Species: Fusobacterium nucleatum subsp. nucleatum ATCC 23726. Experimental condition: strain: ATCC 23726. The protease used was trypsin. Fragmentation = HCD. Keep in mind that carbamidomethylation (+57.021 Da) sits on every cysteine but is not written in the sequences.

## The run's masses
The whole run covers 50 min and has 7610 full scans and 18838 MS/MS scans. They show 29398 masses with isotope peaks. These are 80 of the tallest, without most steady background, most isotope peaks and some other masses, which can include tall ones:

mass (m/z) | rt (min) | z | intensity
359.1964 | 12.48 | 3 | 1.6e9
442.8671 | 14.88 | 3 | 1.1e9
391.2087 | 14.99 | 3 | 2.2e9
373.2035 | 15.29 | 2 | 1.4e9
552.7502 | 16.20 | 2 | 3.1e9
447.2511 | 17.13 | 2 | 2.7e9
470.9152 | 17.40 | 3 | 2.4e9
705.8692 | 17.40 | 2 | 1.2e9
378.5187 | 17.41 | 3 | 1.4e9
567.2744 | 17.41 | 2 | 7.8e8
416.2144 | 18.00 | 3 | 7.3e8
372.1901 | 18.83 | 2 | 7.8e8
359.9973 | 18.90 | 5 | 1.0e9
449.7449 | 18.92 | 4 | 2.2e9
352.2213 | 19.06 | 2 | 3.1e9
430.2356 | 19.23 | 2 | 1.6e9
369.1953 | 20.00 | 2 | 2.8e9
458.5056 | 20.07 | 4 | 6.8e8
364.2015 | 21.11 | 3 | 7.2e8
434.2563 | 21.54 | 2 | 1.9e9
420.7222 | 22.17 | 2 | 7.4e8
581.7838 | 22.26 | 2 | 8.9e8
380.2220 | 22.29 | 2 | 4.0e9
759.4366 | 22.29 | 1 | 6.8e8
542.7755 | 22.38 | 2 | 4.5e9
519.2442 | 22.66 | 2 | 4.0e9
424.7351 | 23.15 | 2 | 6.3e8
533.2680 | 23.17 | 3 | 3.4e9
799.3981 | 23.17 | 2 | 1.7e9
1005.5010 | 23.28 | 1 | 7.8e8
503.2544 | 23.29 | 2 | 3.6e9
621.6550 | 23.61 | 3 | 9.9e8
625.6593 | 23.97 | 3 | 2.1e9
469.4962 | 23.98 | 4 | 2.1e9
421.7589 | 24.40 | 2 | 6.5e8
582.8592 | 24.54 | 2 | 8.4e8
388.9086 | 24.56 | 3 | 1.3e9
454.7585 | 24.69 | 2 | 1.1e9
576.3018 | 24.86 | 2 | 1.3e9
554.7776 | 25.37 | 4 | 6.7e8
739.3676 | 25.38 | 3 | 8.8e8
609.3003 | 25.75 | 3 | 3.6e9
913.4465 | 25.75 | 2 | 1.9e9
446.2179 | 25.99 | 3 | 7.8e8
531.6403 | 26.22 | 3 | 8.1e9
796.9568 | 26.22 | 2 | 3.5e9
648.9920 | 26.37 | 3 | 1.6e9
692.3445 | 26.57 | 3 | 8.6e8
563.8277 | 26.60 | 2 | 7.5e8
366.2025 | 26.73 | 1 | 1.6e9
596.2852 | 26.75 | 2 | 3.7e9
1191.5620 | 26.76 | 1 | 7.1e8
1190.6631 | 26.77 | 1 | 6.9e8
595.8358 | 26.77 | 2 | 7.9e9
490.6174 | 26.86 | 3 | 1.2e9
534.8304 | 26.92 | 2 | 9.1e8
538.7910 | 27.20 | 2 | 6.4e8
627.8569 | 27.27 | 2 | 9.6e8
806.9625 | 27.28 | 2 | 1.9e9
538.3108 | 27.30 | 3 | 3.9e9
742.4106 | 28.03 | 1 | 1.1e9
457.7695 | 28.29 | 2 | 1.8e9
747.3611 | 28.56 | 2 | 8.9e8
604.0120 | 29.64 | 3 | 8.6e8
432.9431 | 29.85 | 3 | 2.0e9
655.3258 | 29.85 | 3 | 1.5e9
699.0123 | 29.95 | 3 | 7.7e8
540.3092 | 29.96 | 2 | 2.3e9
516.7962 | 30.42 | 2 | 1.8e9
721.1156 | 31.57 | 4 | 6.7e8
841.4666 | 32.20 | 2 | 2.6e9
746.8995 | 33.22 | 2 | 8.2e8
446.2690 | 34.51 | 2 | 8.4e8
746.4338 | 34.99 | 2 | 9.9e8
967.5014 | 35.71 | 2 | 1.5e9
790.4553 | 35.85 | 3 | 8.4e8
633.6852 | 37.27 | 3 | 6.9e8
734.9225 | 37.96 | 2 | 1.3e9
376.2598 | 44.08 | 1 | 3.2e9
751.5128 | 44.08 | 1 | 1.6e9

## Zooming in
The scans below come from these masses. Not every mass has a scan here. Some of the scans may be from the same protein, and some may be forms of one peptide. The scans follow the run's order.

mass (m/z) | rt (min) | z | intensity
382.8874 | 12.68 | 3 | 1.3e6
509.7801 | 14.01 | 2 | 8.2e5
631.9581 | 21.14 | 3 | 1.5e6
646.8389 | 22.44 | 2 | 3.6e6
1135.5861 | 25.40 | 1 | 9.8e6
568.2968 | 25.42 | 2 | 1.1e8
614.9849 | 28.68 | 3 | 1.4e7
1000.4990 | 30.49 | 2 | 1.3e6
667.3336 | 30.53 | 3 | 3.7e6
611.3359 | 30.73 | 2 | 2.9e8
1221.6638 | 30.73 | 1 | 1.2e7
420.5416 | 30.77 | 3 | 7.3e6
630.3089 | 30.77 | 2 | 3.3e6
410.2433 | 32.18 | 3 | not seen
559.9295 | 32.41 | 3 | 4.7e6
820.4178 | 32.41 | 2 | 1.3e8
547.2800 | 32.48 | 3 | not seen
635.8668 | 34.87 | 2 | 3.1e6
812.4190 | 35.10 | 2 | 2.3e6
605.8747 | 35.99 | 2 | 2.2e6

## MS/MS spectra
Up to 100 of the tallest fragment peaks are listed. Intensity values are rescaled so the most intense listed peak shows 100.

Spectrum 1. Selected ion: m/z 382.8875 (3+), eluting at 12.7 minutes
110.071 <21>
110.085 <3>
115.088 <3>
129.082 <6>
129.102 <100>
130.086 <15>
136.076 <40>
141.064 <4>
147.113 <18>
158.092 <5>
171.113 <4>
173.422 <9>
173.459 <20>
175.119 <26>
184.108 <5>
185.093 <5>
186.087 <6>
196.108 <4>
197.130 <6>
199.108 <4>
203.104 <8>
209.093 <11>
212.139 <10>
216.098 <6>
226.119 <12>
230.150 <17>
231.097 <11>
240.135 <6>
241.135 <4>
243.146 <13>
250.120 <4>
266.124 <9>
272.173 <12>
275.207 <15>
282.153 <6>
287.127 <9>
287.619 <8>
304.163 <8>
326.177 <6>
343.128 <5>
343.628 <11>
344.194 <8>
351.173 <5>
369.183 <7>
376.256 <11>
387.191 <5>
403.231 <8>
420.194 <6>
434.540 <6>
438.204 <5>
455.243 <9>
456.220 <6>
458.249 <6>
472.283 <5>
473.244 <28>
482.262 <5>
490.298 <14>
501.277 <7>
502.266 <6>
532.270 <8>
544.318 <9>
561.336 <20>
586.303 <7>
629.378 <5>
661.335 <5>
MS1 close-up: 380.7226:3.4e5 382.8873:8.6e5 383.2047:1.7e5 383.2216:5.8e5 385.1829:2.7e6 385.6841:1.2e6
Best candidate: NKTEIANTKK
Certainty: very strong, 99%
Source protein: Creatinase (HMPREF0397_1178, D5RD93)
Labelled peaks: y1-H2O (129.102), y1-NH3 (130.086), y1 (147.113), b2-NH3 (226.119), b2 (243.146), y2 (275.207), b3 (344.194), y3 (376.256), y4-H2O (472.283), y4 (490.298), y5 (561.336)

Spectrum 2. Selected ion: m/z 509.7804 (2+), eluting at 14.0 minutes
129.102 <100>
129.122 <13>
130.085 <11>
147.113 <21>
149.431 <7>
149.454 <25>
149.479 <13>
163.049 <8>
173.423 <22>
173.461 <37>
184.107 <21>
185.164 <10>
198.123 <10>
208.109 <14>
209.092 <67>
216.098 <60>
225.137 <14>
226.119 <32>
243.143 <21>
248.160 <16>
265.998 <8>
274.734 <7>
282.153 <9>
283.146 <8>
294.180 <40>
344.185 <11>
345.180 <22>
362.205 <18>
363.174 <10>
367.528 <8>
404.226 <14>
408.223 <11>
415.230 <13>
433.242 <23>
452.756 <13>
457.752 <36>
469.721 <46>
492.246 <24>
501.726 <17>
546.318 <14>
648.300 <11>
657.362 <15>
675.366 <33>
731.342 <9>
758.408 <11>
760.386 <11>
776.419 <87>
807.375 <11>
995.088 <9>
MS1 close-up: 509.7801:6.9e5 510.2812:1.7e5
Against scan 1, this peptide measures about 128.09 Da lighter. Shared peaks include scan 1's b2 and y1. Shifted by that mass: scan 1's y3 to 248.160 (y2 here), y4 to 362.205 (y3 here), y5 to 433.242 (y4 here).
Best candidate: NKTEIANTK
Certainty: very strong, 99%
Source protein: Creatinase (HMPREF0397_1178, D5RD93)
Labelled peaks: y1-H2O (129.102), y1-NH3 (130.085), y1 (147.113), b2-H2O (225.137), b2-NH3 (226.119), b2 (243.143), y2 (248.160), int(TEI) (344.185), y3-NH3 (345.180), y3 (362.205), y4-H2O (415.230), y4 (433.242), y8^2 (452.756), y5 (546.318), b6 (657.362), y6 (675.366), y7-H2O (758.408), y7 (776.419)

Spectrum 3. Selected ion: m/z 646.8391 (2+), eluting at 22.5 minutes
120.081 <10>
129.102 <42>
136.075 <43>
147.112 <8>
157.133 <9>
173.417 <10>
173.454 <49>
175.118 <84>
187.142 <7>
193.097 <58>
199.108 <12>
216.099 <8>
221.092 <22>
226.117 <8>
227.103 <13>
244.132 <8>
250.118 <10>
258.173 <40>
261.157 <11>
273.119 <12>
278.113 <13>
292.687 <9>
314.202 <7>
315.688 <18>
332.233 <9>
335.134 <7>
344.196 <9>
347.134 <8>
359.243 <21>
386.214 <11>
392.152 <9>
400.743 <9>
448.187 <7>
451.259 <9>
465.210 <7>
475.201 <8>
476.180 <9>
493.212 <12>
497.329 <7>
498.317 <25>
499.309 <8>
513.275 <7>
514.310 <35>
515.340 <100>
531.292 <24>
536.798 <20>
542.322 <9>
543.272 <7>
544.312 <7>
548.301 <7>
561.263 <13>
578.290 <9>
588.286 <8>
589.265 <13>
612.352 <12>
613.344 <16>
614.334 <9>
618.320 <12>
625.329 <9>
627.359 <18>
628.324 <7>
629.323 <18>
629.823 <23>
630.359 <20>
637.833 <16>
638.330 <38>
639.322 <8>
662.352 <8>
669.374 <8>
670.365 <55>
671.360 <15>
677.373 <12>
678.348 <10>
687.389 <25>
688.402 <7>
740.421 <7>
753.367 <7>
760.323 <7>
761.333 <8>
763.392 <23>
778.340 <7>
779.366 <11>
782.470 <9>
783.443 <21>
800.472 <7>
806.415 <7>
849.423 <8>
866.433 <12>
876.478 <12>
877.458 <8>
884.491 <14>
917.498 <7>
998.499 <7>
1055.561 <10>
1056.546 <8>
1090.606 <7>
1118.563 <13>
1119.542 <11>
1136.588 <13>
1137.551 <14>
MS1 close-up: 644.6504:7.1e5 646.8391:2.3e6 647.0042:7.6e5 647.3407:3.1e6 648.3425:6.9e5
Best candidate: GYGNTLGN[Deamidated]ALRR
Certainty: very strong, 99%
Source protein: DNA-directed RNA polymerase subunit alpha (rpoA, Q8RE44)
Labelled peaks: immonium Y (136.075), y1 (175.118), a2 (193.097), int(NT) (216.099), b2 (221.092), a3 (250.118), int(GNT) (273.119), b3 (278.113), int(YGN) (335.134), y6^2 (344.196), b4 (392.152), y7^2 (400.743), y8^2 (451.259), a5 (465.210), b5-H2O (475.201), b5-NH3 (476.180), b5 (493.212), y4-H2O (497.329), y4-NH3 (498.317), y4 (515.340), y10^2 (536.798), b6-H2O (588.286), b6-NH3 (589.265), y5-NH3 (613.344), y11^2 (618.320), y5 (630.359), precursor-H2O^2 (637.833), precursor-NH3^2 (638.330), y6-NH3 (670.365), y6 (687.389), b8-H2O (760.323), b8 (778.340), y7-NH3 (783.443), y7 (800.472), y8-NH3 (884.491), y10-NH3 (1055.561), b11 (1118.563)

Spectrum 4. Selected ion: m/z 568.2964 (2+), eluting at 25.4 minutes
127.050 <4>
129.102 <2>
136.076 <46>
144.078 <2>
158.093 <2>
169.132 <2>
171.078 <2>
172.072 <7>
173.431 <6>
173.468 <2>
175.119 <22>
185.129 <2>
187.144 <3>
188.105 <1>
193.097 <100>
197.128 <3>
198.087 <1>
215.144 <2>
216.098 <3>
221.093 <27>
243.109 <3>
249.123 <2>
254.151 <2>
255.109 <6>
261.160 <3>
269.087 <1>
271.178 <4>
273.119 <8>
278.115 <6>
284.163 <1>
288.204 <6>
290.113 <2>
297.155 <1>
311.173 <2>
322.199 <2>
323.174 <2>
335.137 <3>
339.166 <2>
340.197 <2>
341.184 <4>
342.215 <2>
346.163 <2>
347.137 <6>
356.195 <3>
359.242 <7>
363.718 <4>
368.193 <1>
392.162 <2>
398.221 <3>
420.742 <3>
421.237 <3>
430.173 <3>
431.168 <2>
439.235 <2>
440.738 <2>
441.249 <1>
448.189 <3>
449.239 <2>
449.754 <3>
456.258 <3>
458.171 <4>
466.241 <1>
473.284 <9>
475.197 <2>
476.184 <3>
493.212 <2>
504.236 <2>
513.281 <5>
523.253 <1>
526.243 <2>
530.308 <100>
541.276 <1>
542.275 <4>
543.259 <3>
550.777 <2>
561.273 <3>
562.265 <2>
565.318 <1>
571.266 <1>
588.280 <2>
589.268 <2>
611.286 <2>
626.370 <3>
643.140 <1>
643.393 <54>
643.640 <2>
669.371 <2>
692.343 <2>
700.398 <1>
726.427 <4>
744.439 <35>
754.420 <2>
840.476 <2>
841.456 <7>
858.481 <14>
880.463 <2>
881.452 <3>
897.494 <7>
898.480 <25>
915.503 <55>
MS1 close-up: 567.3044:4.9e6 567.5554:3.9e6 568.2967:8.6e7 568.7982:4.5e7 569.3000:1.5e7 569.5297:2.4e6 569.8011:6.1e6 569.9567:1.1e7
Relative to scan 3, the neutral mass is about 157.09 Da lighter. Recurring here: scan 3's b2, b3, b4, b5 and y1. Moved by the same mass, divided by the ion's charge: scan 3's y5 to 473.284 (y4 here), y6 to 530.308 (y5 here), y7 to 643.393 (y6 here), y7^2 to 322.199 (y6^2 here).
Best candidate: GYGNTLGNALR
Certainty: very strong, 99%
Source protein: DNA-directed RNA polymerase subunit alpha (rpoA, Q8RE44)
Labelled peaks: immonium Y (136.076), int(GN-CO) (144.078), y1-NH3 (158.093), int(GN) (172.072), y1 (175.119), int(AL) (185.129), int(NT-CO) (188.105), a2 (193.097), int(NT-H2O) (198.087), int(NT) (216.098), b2 (221.093), int(GNA) (243.109), int(GNT-H2O) (255.109), y2-NH3 (271.178), int(GNT) (273.119), b3 (278.115), y2 (288.204), y6^2 (322.199), int(YGN) (335.137), y3-NH3 (342.215), int(LGNA) (356.195), y3 (359.242), y7-H2O^2 (363.718), b4 (392.162), y8-H2O^2 (420.742), y8-NH3^2 (421.237), y4-NH3 (456.258), y4 (473.284), b5-H2O (475.197), b5-NH3 (476.184), b5 (493.212), y5-NH3 (513.281), y5 (530.308), b6-H2O (588.280), b6-NH3 (589.268), y6-NH3 (626.370), y6 (643.393), y7-H2O (726.427), y7 (744.439), y8-H2O (840.476), y8-NH3 (841.456), y8 (858.481), y9-H2O (897.494), y9-NH3 (898.480), y9 (915.503)

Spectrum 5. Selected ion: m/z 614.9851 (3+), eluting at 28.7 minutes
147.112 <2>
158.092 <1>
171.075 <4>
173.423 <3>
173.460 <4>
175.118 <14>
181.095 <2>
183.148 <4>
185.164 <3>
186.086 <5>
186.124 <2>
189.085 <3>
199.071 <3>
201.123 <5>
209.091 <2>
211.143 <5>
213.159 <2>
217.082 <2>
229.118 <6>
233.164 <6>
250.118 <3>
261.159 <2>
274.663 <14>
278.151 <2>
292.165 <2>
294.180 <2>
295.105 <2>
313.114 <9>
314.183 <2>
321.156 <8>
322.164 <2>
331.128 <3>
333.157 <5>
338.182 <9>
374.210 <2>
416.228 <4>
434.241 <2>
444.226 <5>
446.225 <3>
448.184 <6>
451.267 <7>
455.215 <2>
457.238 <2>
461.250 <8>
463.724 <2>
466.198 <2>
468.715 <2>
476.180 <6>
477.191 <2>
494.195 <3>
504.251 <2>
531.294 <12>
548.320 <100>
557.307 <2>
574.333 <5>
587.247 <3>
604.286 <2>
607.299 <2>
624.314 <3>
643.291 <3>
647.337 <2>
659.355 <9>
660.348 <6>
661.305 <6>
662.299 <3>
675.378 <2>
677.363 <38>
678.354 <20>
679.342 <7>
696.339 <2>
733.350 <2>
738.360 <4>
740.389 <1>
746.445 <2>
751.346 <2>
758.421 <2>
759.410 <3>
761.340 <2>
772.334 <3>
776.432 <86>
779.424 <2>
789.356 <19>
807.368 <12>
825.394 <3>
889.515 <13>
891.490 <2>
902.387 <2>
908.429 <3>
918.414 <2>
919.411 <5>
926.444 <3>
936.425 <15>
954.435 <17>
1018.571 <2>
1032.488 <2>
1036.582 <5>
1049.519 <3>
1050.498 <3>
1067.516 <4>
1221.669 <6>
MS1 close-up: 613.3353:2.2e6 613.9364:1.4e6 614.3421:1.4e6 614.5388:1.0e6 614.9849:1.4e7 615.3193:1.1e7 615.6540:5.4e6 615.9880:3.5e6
Best candidate: ESNYKGQFIVEPLYR
Certainty: very strong, 99%
Source protein: DNA-directed RNA polymerase subunit alpha (rpoA, Q8RE44)
Labelled peaks: y1-NH3 (158.092), y1 (175.118), int(PL-CO) (183.148), int(IV-CO) (185.164), int(GQ) (186.086), int(KG) (186.124), a2 (189.085), b2-H2O (199.071), int(VE-CO) (201.123), int(PL) (211.143), int(IV) (213.159), b2 (217.082), int(VE) (229.118), int(FI-CO) (233.164), int(FI) (261.159), y4^2 (274.663), int(YK) (292.165), b3-H2O (313.114), int(KGQ) (314.183), y2-NH3 (321.156), b3 (331.128), int(GQF) (333.157), y2 (338.182), int(PLY) (374.210), y3-NH3 (434.241), y3 (451.267), int(KGQF) (461.250), a4 (466.198), b8-H2O^2 (468.715), b4-H2O (476.180), b4 (494.195), y4-NH3 (531.294), y4 (548.320), y5-H2O (659.355), b6-H2O (661.305), y11^2 (675.378), y5 (677.363), y6-H2O (758.421), y6-NH3 (759.410), y6 (776.432), b7-H2O (789.356), b7 (807.368), y7 (889.515), a8 (926.444), b8-H2O (936.425), b8 (954.435), y8-H2O (1018.571), y8 (1036.582), b9-H2O (1049.519), b9-NH3 (1050.498), b9 (1067.516), y10 (1221.669)

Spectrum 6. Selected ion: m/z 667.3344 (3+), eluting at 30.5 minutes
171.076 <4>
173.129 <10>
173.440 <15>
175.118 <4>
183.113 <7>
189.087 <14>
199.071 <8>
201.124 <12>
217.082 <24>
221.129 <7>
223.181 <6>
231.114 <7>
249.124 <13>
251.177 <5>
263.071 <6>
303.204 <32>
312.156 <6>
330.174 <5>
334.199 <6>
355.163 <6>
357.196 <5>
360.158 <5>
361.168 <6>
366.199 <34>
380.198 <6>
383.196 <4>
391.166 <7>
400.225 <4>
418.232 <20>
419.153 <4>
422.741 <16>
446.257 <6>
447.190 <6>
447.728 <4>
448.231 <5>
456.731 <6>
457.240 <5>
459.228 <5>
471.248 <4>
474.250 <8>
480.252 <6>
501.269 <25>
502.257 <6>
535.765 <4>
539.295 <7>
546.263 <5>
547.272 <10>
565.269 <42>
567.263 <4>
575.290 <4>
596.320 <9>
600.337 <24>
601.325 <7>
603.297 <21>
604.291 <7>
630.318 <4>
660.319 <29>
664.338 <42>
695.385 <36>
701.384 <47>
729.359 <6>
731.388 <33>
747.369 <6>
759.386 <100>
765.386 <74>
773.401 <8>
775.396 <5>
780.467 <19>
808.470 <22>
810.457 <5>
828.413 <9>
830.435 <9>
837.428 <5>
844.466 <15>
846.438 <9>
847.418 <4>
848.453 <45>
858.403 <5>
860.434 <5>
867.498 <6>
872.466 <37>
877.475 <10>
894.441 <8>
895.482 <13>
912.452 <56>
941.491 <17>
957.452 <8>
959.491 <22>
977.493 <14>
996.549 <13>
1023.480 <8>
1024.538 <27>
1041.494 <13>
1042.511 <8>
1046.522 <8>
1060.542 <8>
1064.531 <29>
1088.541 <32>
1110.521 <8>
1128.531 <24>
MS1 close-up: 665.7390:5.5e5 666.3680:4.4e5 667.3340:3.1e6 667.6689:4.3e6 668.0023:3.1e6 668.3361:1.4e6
Best candidate: GM[Oxidation]RIEGVLSEFTVM[Oxidation]DGVK
Certainty: very strong, 99%
Source protein: DNA-directed RNA polymerase subunit alpha (rpoA, Q8RE44)
Labelled peaks: int(LS-CO) (173.129), int(LS-H2O) (183.113), int(SE-CO) (189.087), int(SE-H2O) (199.071), int(LS) (201.124), int(SE) (217.082), int(FT-CO) (221.129), int(FT-H2O) (231.114), int(FT) (249.124), int(M[Oxidation]D) (263.071), y3 (303.204), b3 (361.168), b7^2 (380.198), y7^2 (383.196), y4-H2O (400.225), y4 (418.232), a4 (446.257), y8-H2O^2 (447.728), y8-H2O^2 13C (448.231), y8^2 (456.731), b9-H2O^2 (471.248), b4 (474.250), b9^2 (480.252), y5-CH4SO (501.269), b10-H2O^2 (535.765), b5-CH4SO (539.295), y5 (565.269), b6-CH4SO (596.320), y6-CH4SO (600.337), b5 (603.297), b6 (660.319), y6 (664.338), b7-CH4SO (695.385), y7-CH4SO (701.384), a7 (731.388), y7-H2O (747.369), b7 (759.386), y7 (765.386), b8-CH4SO (808.470), y8-CH4SO (848.453), b8 (872.466), y8-H2O (894.441), y8 (912.452), b9-H2O (941.491), b9 (959.491), y9-CH4SO (977.493), y9-H2O (1023.480), y9 (1041.494), y10-CH4SO (1064.531), b10 (1088.541), y10-H2O (1110.521), y10 (1128.531)

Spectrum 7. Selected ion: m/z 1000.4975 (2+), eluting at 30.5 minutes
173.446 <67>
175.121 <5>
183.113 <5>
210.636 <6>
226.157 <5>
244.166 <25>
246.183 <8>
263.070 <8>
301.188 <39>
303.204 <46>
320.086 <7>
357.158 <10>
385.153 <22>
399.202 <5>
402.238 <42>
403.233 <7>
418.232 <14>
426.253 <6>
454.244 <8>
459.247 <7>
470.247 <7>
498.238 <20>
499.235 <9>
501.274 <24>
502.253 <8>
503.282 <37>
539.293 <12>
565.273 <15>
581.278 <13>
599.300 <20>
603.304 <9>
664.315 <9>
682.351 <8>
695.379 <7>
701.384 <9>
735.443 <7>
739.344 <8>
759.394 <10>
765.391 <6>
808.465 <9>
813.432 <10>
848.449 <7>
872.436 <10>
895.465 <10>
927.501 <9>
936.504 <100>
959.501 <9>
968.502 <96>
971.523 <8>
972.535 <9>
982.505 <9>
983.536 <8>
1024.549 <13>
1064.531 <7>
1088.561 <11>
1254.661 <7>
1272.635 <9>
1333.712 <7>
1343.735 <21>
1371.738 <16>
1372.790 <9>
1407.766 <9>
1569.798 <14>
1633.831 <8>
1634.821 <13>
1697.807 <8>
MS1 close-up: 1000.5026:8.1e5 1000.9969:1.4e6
Same neutral mass as scan 6, in a different charge state and at about the same time. Shared peaks include that scan's b5, b7, b9, b10, y3, y4, y5 and y7.
Best candidate: GM[Oxidation]RIEGVLSEFTVM[Oxidation]DGVK
Certainty: strong, 90%
Source protein: DNA-directed RNA polymerase subunit alpha (rpoA, Q8RE44)
Labelled peaks: y2 (246.183), y3 (303.204), y4 (418.232), y5-CH4SO (501.274), y5 (565.273), b5 (603.304), b7 (759.394), y7 (765.391), b9 (959.501), precursor-CH4SO^2 (968.502), b10-CH4SO (1024.549), y10-CH4SO (1064.531), b10 (1088.561), y13-CH4SO (1333.712), b13-CH4SO (1371.738), b15 (1697.807)

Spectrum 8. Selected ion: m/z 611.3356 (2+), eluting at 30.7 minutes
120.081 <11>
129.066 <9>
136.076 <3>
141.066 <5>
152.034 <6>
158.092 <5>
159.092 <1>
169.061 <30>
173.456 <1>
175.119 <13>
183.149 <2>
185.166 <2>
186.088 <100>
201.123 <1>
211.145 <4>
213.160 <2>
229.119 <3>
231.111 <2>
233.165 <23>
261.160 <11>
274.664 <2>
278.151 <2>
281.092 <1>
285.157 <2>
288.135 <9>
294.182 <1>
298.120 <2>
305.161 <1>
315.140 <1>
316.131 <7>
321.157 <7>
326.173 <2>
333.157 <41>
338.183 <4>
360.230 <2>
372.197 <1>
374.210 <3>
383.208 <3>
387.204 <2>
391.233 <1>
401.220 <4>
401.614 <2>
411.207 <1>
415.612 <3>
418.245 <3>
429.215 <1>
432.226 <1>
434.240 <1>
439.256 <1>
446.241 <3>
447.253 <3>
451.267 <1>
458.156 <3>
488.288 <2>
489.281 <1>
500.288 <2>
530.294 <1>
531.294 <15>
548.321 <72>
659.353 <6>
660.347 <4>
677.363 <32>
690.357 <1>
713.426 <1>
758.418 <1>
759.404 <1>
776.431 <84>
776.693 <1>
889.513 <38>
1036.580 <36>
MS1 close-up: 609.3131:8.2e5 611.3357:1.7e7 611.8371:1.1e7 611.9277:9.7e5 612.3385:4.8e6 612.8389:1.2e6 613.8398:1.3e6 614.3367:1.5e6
Compared with scan 5, the neutral mass is about 621.28 Da lighter. The peaks in common include that scan's y1, y2, y3, y4, y5, y6, y7 and y8. Moved by the same mass: scan 5's b7 to 186.088 (b2 here), b8 to 333.157 (b3 here), b9 to 446.241 (b4 here).
Best candidate: GQFIVEPLYR
Certainty: very strong, 99%
Source protein: DNA-directed RNA polymerase subunit alpha (rpoA, Q8RE44)
Labelled peaks: immonium F (120.081), immonium Y (136.076), a2 (158.092), b2-NH3 (169.061), y1 (175.119), int(PL-CO) (183.149), int(IV-CO) (185.166), b2 (186.088), int(VE-CO) (201.123), int(PL) (211.145), int(IV) (213.160), int(VE) (229.119), int(FI-CO) (233.165), int(FI) (261.160), a3 (305.161), b3-NH3 (316.131), y2-NH3 (321.157), int(VEP) (326.173), b3 (333.157), y2 (338.183), int(FIV) (360.230), int(PLY) (374.210), a4 (418.245), b4-NH3 (429.215), y3-NH3 (434.240), int(IVEP) (439.256), b4 (446.241), y3 (451.267), int(QFIV) (488.288), y4-NH3 (531.294), y4 (548.321), y5-H2O (659.353), y5 (677.363), y6-H2O (758.418), y6-NH3 (759.404), y6 (776.431), y7 (889.513), y8 (1036.580)

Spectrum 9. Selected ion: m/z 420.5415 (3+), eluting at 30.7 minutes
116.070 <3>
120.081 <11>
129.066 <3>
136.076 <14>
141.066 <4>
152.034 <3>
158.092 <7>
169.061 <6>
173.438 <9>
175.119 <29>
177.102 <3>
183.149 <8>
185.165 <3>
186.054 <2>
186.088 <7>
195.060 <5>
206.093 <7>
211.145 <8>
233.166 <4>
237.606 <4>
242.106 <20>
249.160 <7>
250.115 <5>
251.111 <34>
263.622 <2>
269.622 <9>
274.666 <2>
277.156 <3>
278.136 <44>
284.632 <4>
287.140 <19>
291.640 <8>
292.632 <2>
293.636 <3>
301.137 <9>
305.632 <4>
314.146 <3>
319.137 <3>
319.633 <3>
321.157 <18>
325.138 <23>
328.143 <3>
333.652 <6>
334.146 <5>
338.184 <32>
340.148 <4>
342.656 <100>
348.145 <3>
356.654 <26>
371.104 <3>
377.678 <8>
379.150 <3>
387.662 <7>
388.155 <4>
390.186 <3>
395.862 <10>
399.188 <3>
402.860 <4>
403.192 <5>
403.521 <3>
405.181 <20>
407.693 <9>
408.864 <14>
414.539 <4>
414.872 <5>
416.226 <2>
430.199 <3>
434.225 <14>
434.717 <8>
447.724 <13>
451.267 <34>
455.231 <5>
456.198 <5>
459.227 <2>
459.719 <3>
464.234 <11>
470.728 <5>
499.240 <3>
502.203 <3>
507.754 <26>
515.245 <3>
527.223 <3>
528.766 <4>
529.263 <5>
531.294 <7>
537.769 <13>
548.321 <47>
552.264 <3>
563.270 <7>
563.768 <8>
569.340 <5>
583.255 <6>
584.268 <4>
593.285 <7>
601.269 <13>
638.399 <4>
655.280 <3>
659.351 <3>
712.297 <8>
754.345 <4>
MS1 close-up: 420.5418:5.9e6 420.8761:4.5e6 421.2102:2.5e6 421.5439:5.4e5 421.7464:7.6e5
Against scan 8, this peptide measures about 37.95 Da heavier. Recurring here: scan 8's b2, y1, y2, y3 and y4.
Best candidate: GQFIVEPLYR with a calcium ion in place of two protons (+37.947 Da); the site is not settled
Certainty: strong, 90%
Source protein: DNA-directed RNA polymerase subunit alpha (rpoA, Q8RE44)
Labelled peaks: immonium F (120.081), immonium Y (136.076), a2 (158.092), b2-NH3 (169.061), y1 (175.119), b2 (186.088), y4^2 (274.666), y2-NH3 (321.157), y2 (338.184), y6^2 (407.693), precursor-H2O^3 (414.539), precursor-NH3^3 (414.872), y3 (451.267), y7-H2O^2 (455.231), y7^2 (464.234), int(FIVE[Cation:Ca]) (527.223), y8-H2O^2 (528.766), y8-H2O^2 13C (529.263), y4-NH3 (531.294), y8^2 (537.769), y4 (548.321), y9-NH3^2 (593.285), b6 (712.297)

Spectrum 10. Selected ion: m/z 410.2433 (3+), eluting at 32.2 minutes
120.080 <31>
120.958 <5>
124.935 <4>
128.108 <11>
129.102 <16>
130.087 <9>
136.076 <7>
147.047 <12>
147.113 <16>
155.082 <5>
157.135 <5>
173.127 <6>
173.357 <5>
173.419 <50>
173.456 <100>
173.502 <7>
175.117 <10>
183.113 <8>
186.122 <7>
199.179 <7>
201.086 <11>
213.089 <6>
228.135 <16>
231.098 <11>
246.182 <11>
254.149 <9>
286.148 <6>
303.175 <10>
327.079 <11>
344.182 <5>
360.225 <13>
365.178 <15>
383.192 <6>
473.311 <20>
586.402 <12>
Best candidate: EAVTEIILNVK
Certainty: very strong, 99%
Source protein: DNA-directed RNA polymerase subunit alpha (rpoA, Q8RE44)
Labelled peaks: y1-H2O (129.102), y1-NH3 (130.087), y1 (147.113), b2 (201.086), y2 (246.182), int(TEI) (344.182), y3 (360.225), b4-H2O (383.192), y4 (473.311), y5 (586.402)

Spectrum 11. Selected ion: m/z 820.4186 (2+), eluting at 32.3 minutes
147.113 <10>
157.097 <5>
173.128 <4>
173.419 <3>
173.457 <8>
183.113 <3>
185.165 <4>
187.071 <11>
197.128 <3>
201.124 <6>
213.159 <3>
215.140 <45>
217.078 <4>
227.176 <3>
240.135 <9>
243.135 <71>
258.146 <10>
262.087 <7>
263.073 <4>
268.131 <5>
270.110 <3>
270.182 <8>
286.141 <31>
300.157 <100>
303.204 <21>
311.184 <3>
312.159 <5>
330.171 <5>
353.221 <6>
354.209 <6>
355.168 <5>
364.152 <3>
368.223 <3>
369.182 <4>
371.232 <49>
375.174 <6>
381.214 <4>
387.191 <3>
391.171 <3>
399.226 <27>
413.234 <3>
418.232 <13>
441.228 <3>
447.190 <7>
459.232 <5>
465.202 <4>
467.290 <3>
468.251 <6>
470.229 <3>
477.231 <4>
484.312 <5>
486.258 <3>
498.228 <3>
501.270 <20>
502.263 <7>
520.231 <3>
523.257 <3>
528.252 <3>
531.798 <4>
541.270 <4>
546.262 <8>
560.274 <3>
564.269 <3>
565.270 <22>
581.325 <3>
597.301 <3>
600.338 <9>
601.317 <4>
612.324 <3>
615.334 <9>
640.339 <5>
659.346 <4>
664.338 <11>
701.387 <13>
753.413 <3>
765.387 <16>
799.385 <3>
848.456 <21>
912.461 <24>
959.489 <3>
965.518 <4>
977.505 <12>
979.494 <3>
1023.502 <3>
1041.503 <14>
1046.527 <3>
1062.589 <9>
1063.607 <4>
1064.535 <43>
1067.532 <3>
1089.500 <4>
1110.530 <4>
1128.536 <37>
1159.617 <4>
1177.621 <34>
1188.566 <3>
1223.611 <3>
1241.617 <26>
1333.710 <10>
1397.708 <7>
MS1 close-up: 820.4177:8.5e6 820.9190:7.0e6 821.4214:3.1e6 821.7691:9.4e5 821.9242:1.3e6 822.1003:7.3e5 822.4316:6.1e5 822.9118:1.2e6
Against scan 7, this peptide measures about 360.16 Da lighter. Recurring here: that scan's y3, y4, y5 and y7. Moved by the same mass: that scan's b7 to 399.226 (b4 here).
Best candidate: IEGVLSEFTVM[Oxidation]DGVK
Certainty: very strong, 99%
Source protein: DNA-directed RNA polymerase subunit alpha (rpoA, Q8RE44)
Labelled peaks: y1 (147.113), int(GV) (157.097), int(LS-CO) (173.128), int(LS-H2O) (183.113), int(VL-CO) (185.165), int(EG) (187.071), int(LS) (201.124), int(VL) (213.159), a2 (215.140), b2 (243.135), int(M[Oxidation]D) (263.073), int(EGV-H2O) (268.131), int(GVL) (270.182), int(EGV) (286.141), b3 (300.157), y3 (303.204), int(LSE-H2O) (312.159), int(LSE) (330.171), int(SEF) (364.152), a4 (371.232), b4-H2O (381.214), b4 (399.226), y4 (418.232), int(SEFT) (465.202), y5-CH4SO (501.270), y5 (565.270), b6-H2O (581.325), y6-CH4SO (600.338), y6 (664.338), y7-CH4SO (701.387), y7 (765.387), y8-CH4SO (848.456), y8 (912.461), y9-CH4SO (977.505), y9-H2O (1023.502), y9 (1041.503), y10-CH4SO (1064.535), y10-H2O (1110.530), y10 (1128.536), y11-CH4SO (1177.621), y11-H2O (1223.611), y11 (1241.617), y13-CH4SO (1333.710), y13 (1397.708)

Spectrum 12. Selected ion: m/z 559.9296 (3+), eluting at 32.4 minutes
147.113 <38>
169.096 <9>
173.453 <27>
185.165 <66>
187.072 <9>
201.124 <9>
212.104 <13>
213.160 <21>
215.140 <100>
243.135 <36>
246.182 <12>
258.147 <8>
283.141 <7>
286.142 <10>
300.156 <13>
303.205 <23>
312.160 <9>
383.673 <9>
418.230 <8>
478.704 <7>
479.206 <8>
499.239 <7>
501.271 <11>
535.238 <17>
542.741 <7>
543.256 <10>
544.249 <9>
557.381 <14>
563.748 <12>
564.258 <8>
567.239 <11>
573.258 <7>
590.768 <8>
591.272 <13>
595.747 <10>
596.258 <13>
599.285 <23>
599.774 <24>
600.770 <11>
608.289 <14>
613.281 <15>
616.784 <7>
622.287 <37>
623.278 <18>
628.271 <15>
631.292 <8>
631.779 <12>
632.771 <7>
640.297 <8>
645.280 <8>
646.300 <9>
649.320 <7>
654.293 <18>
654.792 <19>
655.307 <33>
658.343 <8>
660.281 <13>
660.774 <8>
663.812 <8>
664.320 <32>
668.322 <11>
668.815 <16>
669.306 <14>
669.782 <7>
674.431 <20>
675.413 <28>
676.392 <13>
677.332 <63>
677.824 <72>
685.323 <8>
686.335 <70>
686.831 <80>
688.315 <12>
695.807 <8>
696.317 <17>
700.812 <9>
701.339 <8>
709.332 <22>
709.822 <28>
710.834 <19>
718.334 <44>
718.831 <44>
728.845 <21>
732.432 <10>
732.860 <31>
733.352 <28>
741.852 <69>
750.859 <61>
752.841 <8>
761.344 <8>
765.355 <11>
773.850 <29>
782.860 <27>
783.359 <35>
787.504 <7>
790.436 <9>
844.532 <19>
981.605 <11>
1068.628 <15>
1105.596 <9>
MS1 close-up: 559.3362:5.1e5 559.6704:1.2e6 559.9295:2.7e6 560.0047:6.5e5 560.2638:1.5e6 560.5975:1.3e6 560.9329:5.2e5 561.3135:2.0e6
Against scan 11, the neutral mass is about 37.94 Da heavier. Shared peaks include scan 11's b2, b3, y1, y3 and y4.
Best candidate: IEGVLSEFTVM[Oxidation]DGVK with a calcium ion in place of two protons (+37.947 Da); the site is not settled
Certainty: strong, 90%
Source protein: DNA-directed RNA polymerase subunit alpha (rpoA, Q8RE44)
Labelled peaks: y1 (147.113), a2 (215.140), b2 (243.135), y2 (246.182), y5^2 (283.141), int(EGV) (286.142), b3 (300.156), y3 (303.205), y4 (418.230), y5-CH4SO (501.271), y11-NH3^2 (631.779), y6 (664.320), y13-CH4SO^2 (686.335), y13-CH4SO^2 13C (686.831), y13-H2O^2 (709.332), y13-NH3^2 (709.822), y13^2 (718.334), y13^2 13C (718.831), y14-H2O^2 (773.850), y14^2 (782.860), y14^2 13C (783.359)

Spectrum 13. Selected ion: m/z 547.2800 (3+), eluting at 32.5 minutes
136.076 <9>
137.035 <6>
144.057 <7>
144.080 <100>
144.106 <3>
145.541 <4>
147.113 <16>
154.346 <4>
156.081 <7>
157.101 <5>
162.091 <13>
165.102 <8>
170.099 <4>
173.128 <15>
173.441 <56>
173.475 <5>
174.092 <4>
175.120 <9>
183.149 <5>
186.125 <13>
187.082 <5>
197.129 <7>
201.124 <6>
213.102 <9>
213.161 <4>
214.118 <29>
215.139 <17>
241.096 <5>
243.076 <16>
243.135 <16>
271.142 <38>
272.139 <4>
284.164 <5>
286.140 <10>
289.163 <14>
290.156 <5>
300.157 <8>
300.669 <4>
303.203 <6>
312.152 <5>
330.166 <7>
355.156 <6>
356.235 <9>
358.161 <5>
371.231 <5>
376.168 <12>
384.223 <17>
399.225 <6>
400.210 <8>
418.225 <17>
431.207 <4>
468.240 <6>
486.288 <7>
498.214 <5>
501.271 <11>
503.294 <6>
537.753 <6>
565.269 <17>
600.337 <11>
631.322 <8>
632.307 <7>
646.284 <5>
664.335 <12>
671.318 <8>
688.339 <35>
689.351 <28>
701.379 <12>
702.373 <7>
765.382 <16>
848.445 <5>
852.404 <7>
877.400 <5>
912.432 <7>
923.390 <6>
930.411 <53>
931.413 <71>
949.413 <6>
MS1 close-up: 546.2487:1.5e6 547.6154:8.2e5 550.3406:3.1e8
Same neutral mass as scan 11, at another charge and at about the same time. Recurring here: that scan's b3, b4, y1, y3, y4, y5, y6 and y7.
Best candidate: IEGVLSEFTVM[Oxidation]DGVK
Certainty: strong, 90%
Source protein: DNA-directed RNA polymerase subunit alpha (rpoA, Q8RE44)
Labelled peaks: y1 (147.113), a2 (215.139), b2 (243.135), b3 (300.157), y3 (303.203), a4 (371.231), b4 (399.225), y4 (418.225), y5-CH4SO (501.271), y5 (565.269), y6-CH4SO (600.337), y6 (664.335), y7-CH4SO (701.379), y7 (765.382)

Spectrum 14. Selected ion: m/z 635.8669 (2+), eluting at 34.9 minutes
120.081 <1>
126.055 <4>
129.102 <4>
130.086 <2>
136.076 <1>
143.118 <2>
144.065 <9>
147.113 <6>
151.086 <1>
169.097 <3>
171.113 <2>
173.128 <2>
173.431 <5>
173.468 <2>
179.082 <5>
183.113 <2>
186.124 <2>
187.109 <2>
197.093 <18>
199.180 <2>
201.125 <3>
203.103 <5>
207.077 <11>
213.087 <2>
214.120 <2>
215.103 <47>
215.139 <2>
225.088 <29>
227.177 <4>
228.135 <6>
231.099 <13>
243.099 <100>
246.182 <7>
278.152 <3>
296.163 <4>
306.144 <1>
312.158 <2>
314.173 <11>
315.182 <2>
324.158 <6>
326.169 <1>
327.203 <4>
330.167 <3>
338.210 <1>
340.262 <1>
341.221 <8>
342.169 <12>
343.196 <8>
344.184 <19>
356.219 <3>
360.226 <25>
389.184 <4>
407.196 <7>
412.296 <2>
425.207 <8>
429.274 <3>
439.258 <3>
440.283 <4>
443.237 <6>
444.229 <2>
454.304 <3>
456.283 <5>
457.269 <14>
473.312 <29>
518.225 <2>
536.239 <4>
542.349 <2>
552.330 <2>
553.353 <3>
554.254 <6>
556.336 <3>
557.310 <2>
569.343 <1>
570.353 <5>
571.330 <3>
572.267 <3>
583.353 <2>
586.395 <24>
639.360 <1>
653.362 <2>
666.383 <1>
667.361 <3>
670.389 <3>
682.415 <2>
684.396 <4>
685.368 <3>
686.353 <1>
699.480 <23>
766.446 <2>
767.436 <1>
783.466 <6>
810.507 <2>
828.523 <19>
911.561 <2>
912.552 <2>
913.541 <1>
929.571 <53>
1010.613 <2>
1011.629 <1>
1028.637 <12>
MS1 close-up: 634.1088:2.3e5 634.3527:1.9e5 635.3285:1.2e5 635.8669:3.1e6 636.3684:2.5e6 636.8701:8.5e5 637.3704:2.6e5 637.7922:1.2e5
Compared with scan 10, this peptide measures about 42.01 Da heavier. Shared peaks include that scan's y1, y2, y3, y4 and y5. Moved by the same mass: that scan's b2 to 243.099.
Best candidate: [Acetyl]-EAVTEIILNVK
Certainty: moderate, 80%
Source protein: DNA-directed RNA polymerase subunit alpha (rpoA, Q8RE44), if the peptide is right
Labelled peaks: y1-H2O (129.102), y1-NH3 (130.086), int(AV-CO) (143.118), a1 (144.065), y1 (147.113), int(AV) (171.113), int(VT-CO) (173.128), int(VT-H2O) (183.113), int(NV-CO) (186.124), int(II-CO) (199.180), int(VT) (201.125), int(TE-CO) (203.103), int(TE-H2O) (213.087), int(NV) (214.120), a2 (215.103), b2-H2O (225.088), int(II) (227.177), int(LN) (228.135), int(TE) (231.099), b2 (243.099), y2 (246.182), int(VTE-H2O) (312.158), a3 (314.173), b3-H2O (324.158), int(LNV) (327.203), int(VTE) (330.167), int(EII-H2O) (338.210), int(IIL) (340.262), int(ILN) (341.221), b3 (342.169), y3-NH3 (343.196), int(TEI) (344.184), int(EII) (356.219), y3 (360.226), b4-H2O (425.207), int(IILN) (454.304), y4-NH3 (456.283), int(TEII) (457.269), y4 (473.312), b5-H2O (554.254), y5 (586.395), y6 (699.480), y7-H2O (810.507), y7 (828.523), y8-H2O (911.561), y8-NH3 (912.552), y8 (929.571), y9 (1028.637)

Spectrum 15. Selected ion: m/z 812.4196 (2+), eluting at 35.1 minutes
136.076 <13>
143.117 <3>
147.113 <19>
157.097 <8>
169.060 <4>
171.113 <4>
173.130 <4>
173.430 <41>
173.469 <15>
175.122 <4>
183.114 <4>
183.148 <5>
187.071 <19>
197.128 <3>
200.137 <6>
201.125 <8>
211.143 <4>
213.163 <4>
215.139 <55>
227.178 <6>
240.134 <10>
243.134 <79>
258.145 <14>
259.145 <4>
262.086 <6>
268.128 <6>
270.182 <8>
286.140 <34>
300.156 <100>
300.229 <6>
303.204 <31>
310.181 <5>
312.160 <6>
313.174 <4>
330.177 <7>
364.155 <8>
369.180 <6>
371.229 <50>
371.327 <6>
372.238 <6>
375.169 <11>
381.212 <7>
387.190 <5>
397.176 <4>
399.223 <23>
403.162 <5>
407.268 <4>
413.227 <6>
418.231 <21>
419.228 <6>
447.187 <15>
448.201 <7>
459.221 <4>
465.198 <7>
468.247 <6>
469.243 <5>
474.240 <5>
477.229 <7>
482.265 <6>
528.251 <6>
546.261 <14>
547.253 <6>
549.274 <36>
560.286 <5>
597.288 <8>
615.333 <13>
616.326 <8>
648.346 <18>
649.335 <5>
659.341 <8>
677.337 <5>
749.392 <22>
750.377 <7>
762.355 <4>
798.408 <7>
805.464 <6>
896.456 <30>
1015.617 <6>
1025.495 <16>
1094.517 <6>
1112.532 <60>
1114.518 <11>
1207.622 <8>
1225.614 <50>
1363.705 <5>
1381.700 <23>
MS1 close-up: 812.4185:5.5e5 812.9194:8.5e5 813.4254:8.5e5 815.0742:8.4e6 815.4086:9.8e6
Relative to scan 13, the neutral mass is about 15.99 Da lighter. Shared peaks include that scan's b2, b3, b4, y1, y3 and y4. Shifted by that mass: scan 13's y5 to 549.274, y6 to 648.346, y7 to 749.392.
Best candidate: IEGVLSEFTVMDGVK
Certainty: very strong, 99%
Source protein: DNA-directed RNA polymerase subunit alpha (rpoA, Q8RE44)
Labelled peaks: y1 (147.113), int(GV) (157.097), int(EG-H2O) (169.060), int(LS-CO) (173.130), int(LS-H2O) (183.114), int(EG) (187.071), int(LS) (201.125), a2 (215.139), b2 (243.134), int(EGV-H2O) (268.128), int(GVL) (270.182), int(EGV) (286.140), b3 (300.156), y3 (303.204), a4 (371.229), b4-H2O (381.212), b4 (399.223), y4 (418.231), int(SEFT) (465.198), y5 (549.274), y6 (648.346), y7 (749.392), y8 (896.456), y9 (1025.495), y10-H2O (1094.517), y10 (1112.532), y11-H2O (1207.622), y11 (1225.614), y13-H2O (1363.705), y13 (1381.700)

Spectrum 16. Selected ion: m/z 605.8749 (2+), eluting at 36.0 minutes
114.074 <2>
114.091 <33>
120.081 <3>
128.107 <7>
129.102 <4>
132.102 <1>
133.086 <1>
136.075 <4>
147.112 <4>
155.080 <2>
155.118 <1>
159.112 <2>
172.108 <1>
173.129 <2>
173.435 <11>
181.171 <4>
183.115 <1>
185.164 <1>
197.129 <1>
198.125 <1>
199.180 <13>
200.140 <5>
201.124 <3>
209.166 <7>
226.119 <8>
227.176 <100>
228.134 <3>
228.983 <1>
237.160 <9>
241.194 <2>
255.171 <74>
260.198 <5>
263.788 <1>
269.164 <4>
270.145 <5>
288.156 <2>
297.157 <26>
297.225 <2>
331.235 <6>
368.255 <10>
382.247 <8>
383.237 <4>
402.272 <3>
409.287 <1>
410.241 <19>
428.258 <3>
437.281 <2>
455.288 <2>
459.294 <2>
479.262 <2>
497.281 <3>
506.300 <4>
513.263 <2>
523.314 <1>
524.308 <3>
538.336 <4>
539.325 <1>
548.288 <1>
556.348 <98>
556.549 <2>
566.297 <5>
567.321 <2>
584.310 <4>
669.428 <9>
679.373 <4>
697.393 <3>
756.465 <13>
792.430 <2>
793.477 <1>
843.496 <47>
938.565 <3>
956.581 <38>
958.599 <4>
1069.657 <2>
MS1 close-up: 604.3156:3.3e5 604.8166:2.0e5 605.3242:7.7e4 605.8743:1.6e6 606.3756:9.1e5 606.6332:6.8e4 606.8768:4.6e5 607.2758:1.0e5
Best candidate: [Acetyl]-VLLSSIPGAAIK
Certainty: moderate, 80%
Source protein: DNA-directed RNA polymerase subunit alpha (rpoA, Q8RE44), if the peptide is right
Labelled peaks: a1 (114.091), y1-H2O (129.102), y1 (147.112), int(PG) (155.080), int(LS-CO) (173.129), int(LS-H2O) (183.115), int(LS) (201.124), int(PGA) (226.119), a2 (227.176), b2-H2O (237.160), b2 (255.171), y2 (260.198), int(LSS-H2O) (270.145), int(LSS) (288.156), int(PGAA) (297.157), y3 (331.235), b3 (368.255), y4 (402.272), int(PGAAI) (410.241), b4-H2O (437.281), b4 (455.288), y5 (459.294), b5-H2O (524.308), y6-NH3 (539.325), y6 (556.348), y7 (669.428), y8 (756.465), y9 (843.496), y10-H2O (938.565), y10 (956.581), y11 (1069.657)

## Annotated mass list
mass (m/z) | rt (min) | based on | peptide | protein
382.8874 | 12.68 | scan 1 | NKTEIANTKK | Creatinase (D5RD93)
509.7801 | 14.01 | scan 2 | NKTEIANTK | Creatinase (D5RD93)
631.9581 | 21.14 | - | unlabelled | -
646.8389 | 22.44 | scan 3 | GYGNTLGN[Deamidated]ALRR | rpoA
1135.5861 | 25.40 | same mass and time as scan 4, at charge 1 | GYGNTLGNALR | rpoA
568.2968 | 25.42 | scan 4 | GYGNTLGNALR | rpoA
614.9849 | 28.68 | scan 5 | ESNYKGQFIVEPLYR | rpoA
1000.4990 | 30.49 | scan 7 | GM[Oxidation]RIEGVLSEFTVM[Oxidation]DGVK | rpoA
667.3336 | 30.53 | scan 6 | GM[Oxidation]RIEGVLSEFTVM[Oxidation]DGVK | rpoA
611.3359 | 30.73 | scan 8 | GQFIVEPLYR | rpoA
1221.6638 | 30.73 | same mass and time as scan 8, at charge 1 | GQFIVEPLYR | rpoA
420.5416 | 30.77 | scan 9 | GQFIVEPLYR + a calcium ion in place of two protons (+37.947 Da) (site open) | rpoA
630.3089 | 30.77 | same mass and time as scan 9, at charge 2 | GQFIVEPLYR plus a calcium ion in place of two protons (+37.947 Da), site not determined | rpoA
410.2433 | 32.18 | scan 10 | EAVTEIILNVK | rpoA
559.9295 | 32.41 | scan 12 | IEGVLSEFTVM[Oxidation]DGVK with a calcium ion in place of two protons (+37.947 Da); the site is not settled | rpoA
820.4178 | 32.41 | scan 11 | IEGVLSEFTVM[Oxidation]DGVK | rpoA
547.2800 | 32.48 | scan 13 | IEGVLSEFTVM[Oxidation]DGVK | rpoA
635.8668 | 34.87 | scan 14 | [Acetyl]-EAVTEIILNVK (uncertain) | rpoA, if the peptide is right
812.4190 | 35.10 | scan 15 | IEGVLSEFTVMDGVK | rpoA
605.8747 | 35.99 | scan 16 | [Acetyl]-VLLSSIPGAAIK (uncertain) | rpoA, if the peptide is right

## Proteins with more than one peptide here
- Scans 1 and 2: 2 peptides of Creatinase (HMPREF0397_1178, D5RD93). These scans cover residues 297-306 of its 584 residues.
- Scans 3, 4, 5, 6, 7, 8, 9, 10, 11, 12, 13 and 15: 7 peptides of DNA-directed RNA polymerase subunit alpha (rpoA, Q8RE44). These scans cover residues 18-44 and 57-85 of its 326 residues. Scans 14 and 16 may belong here too.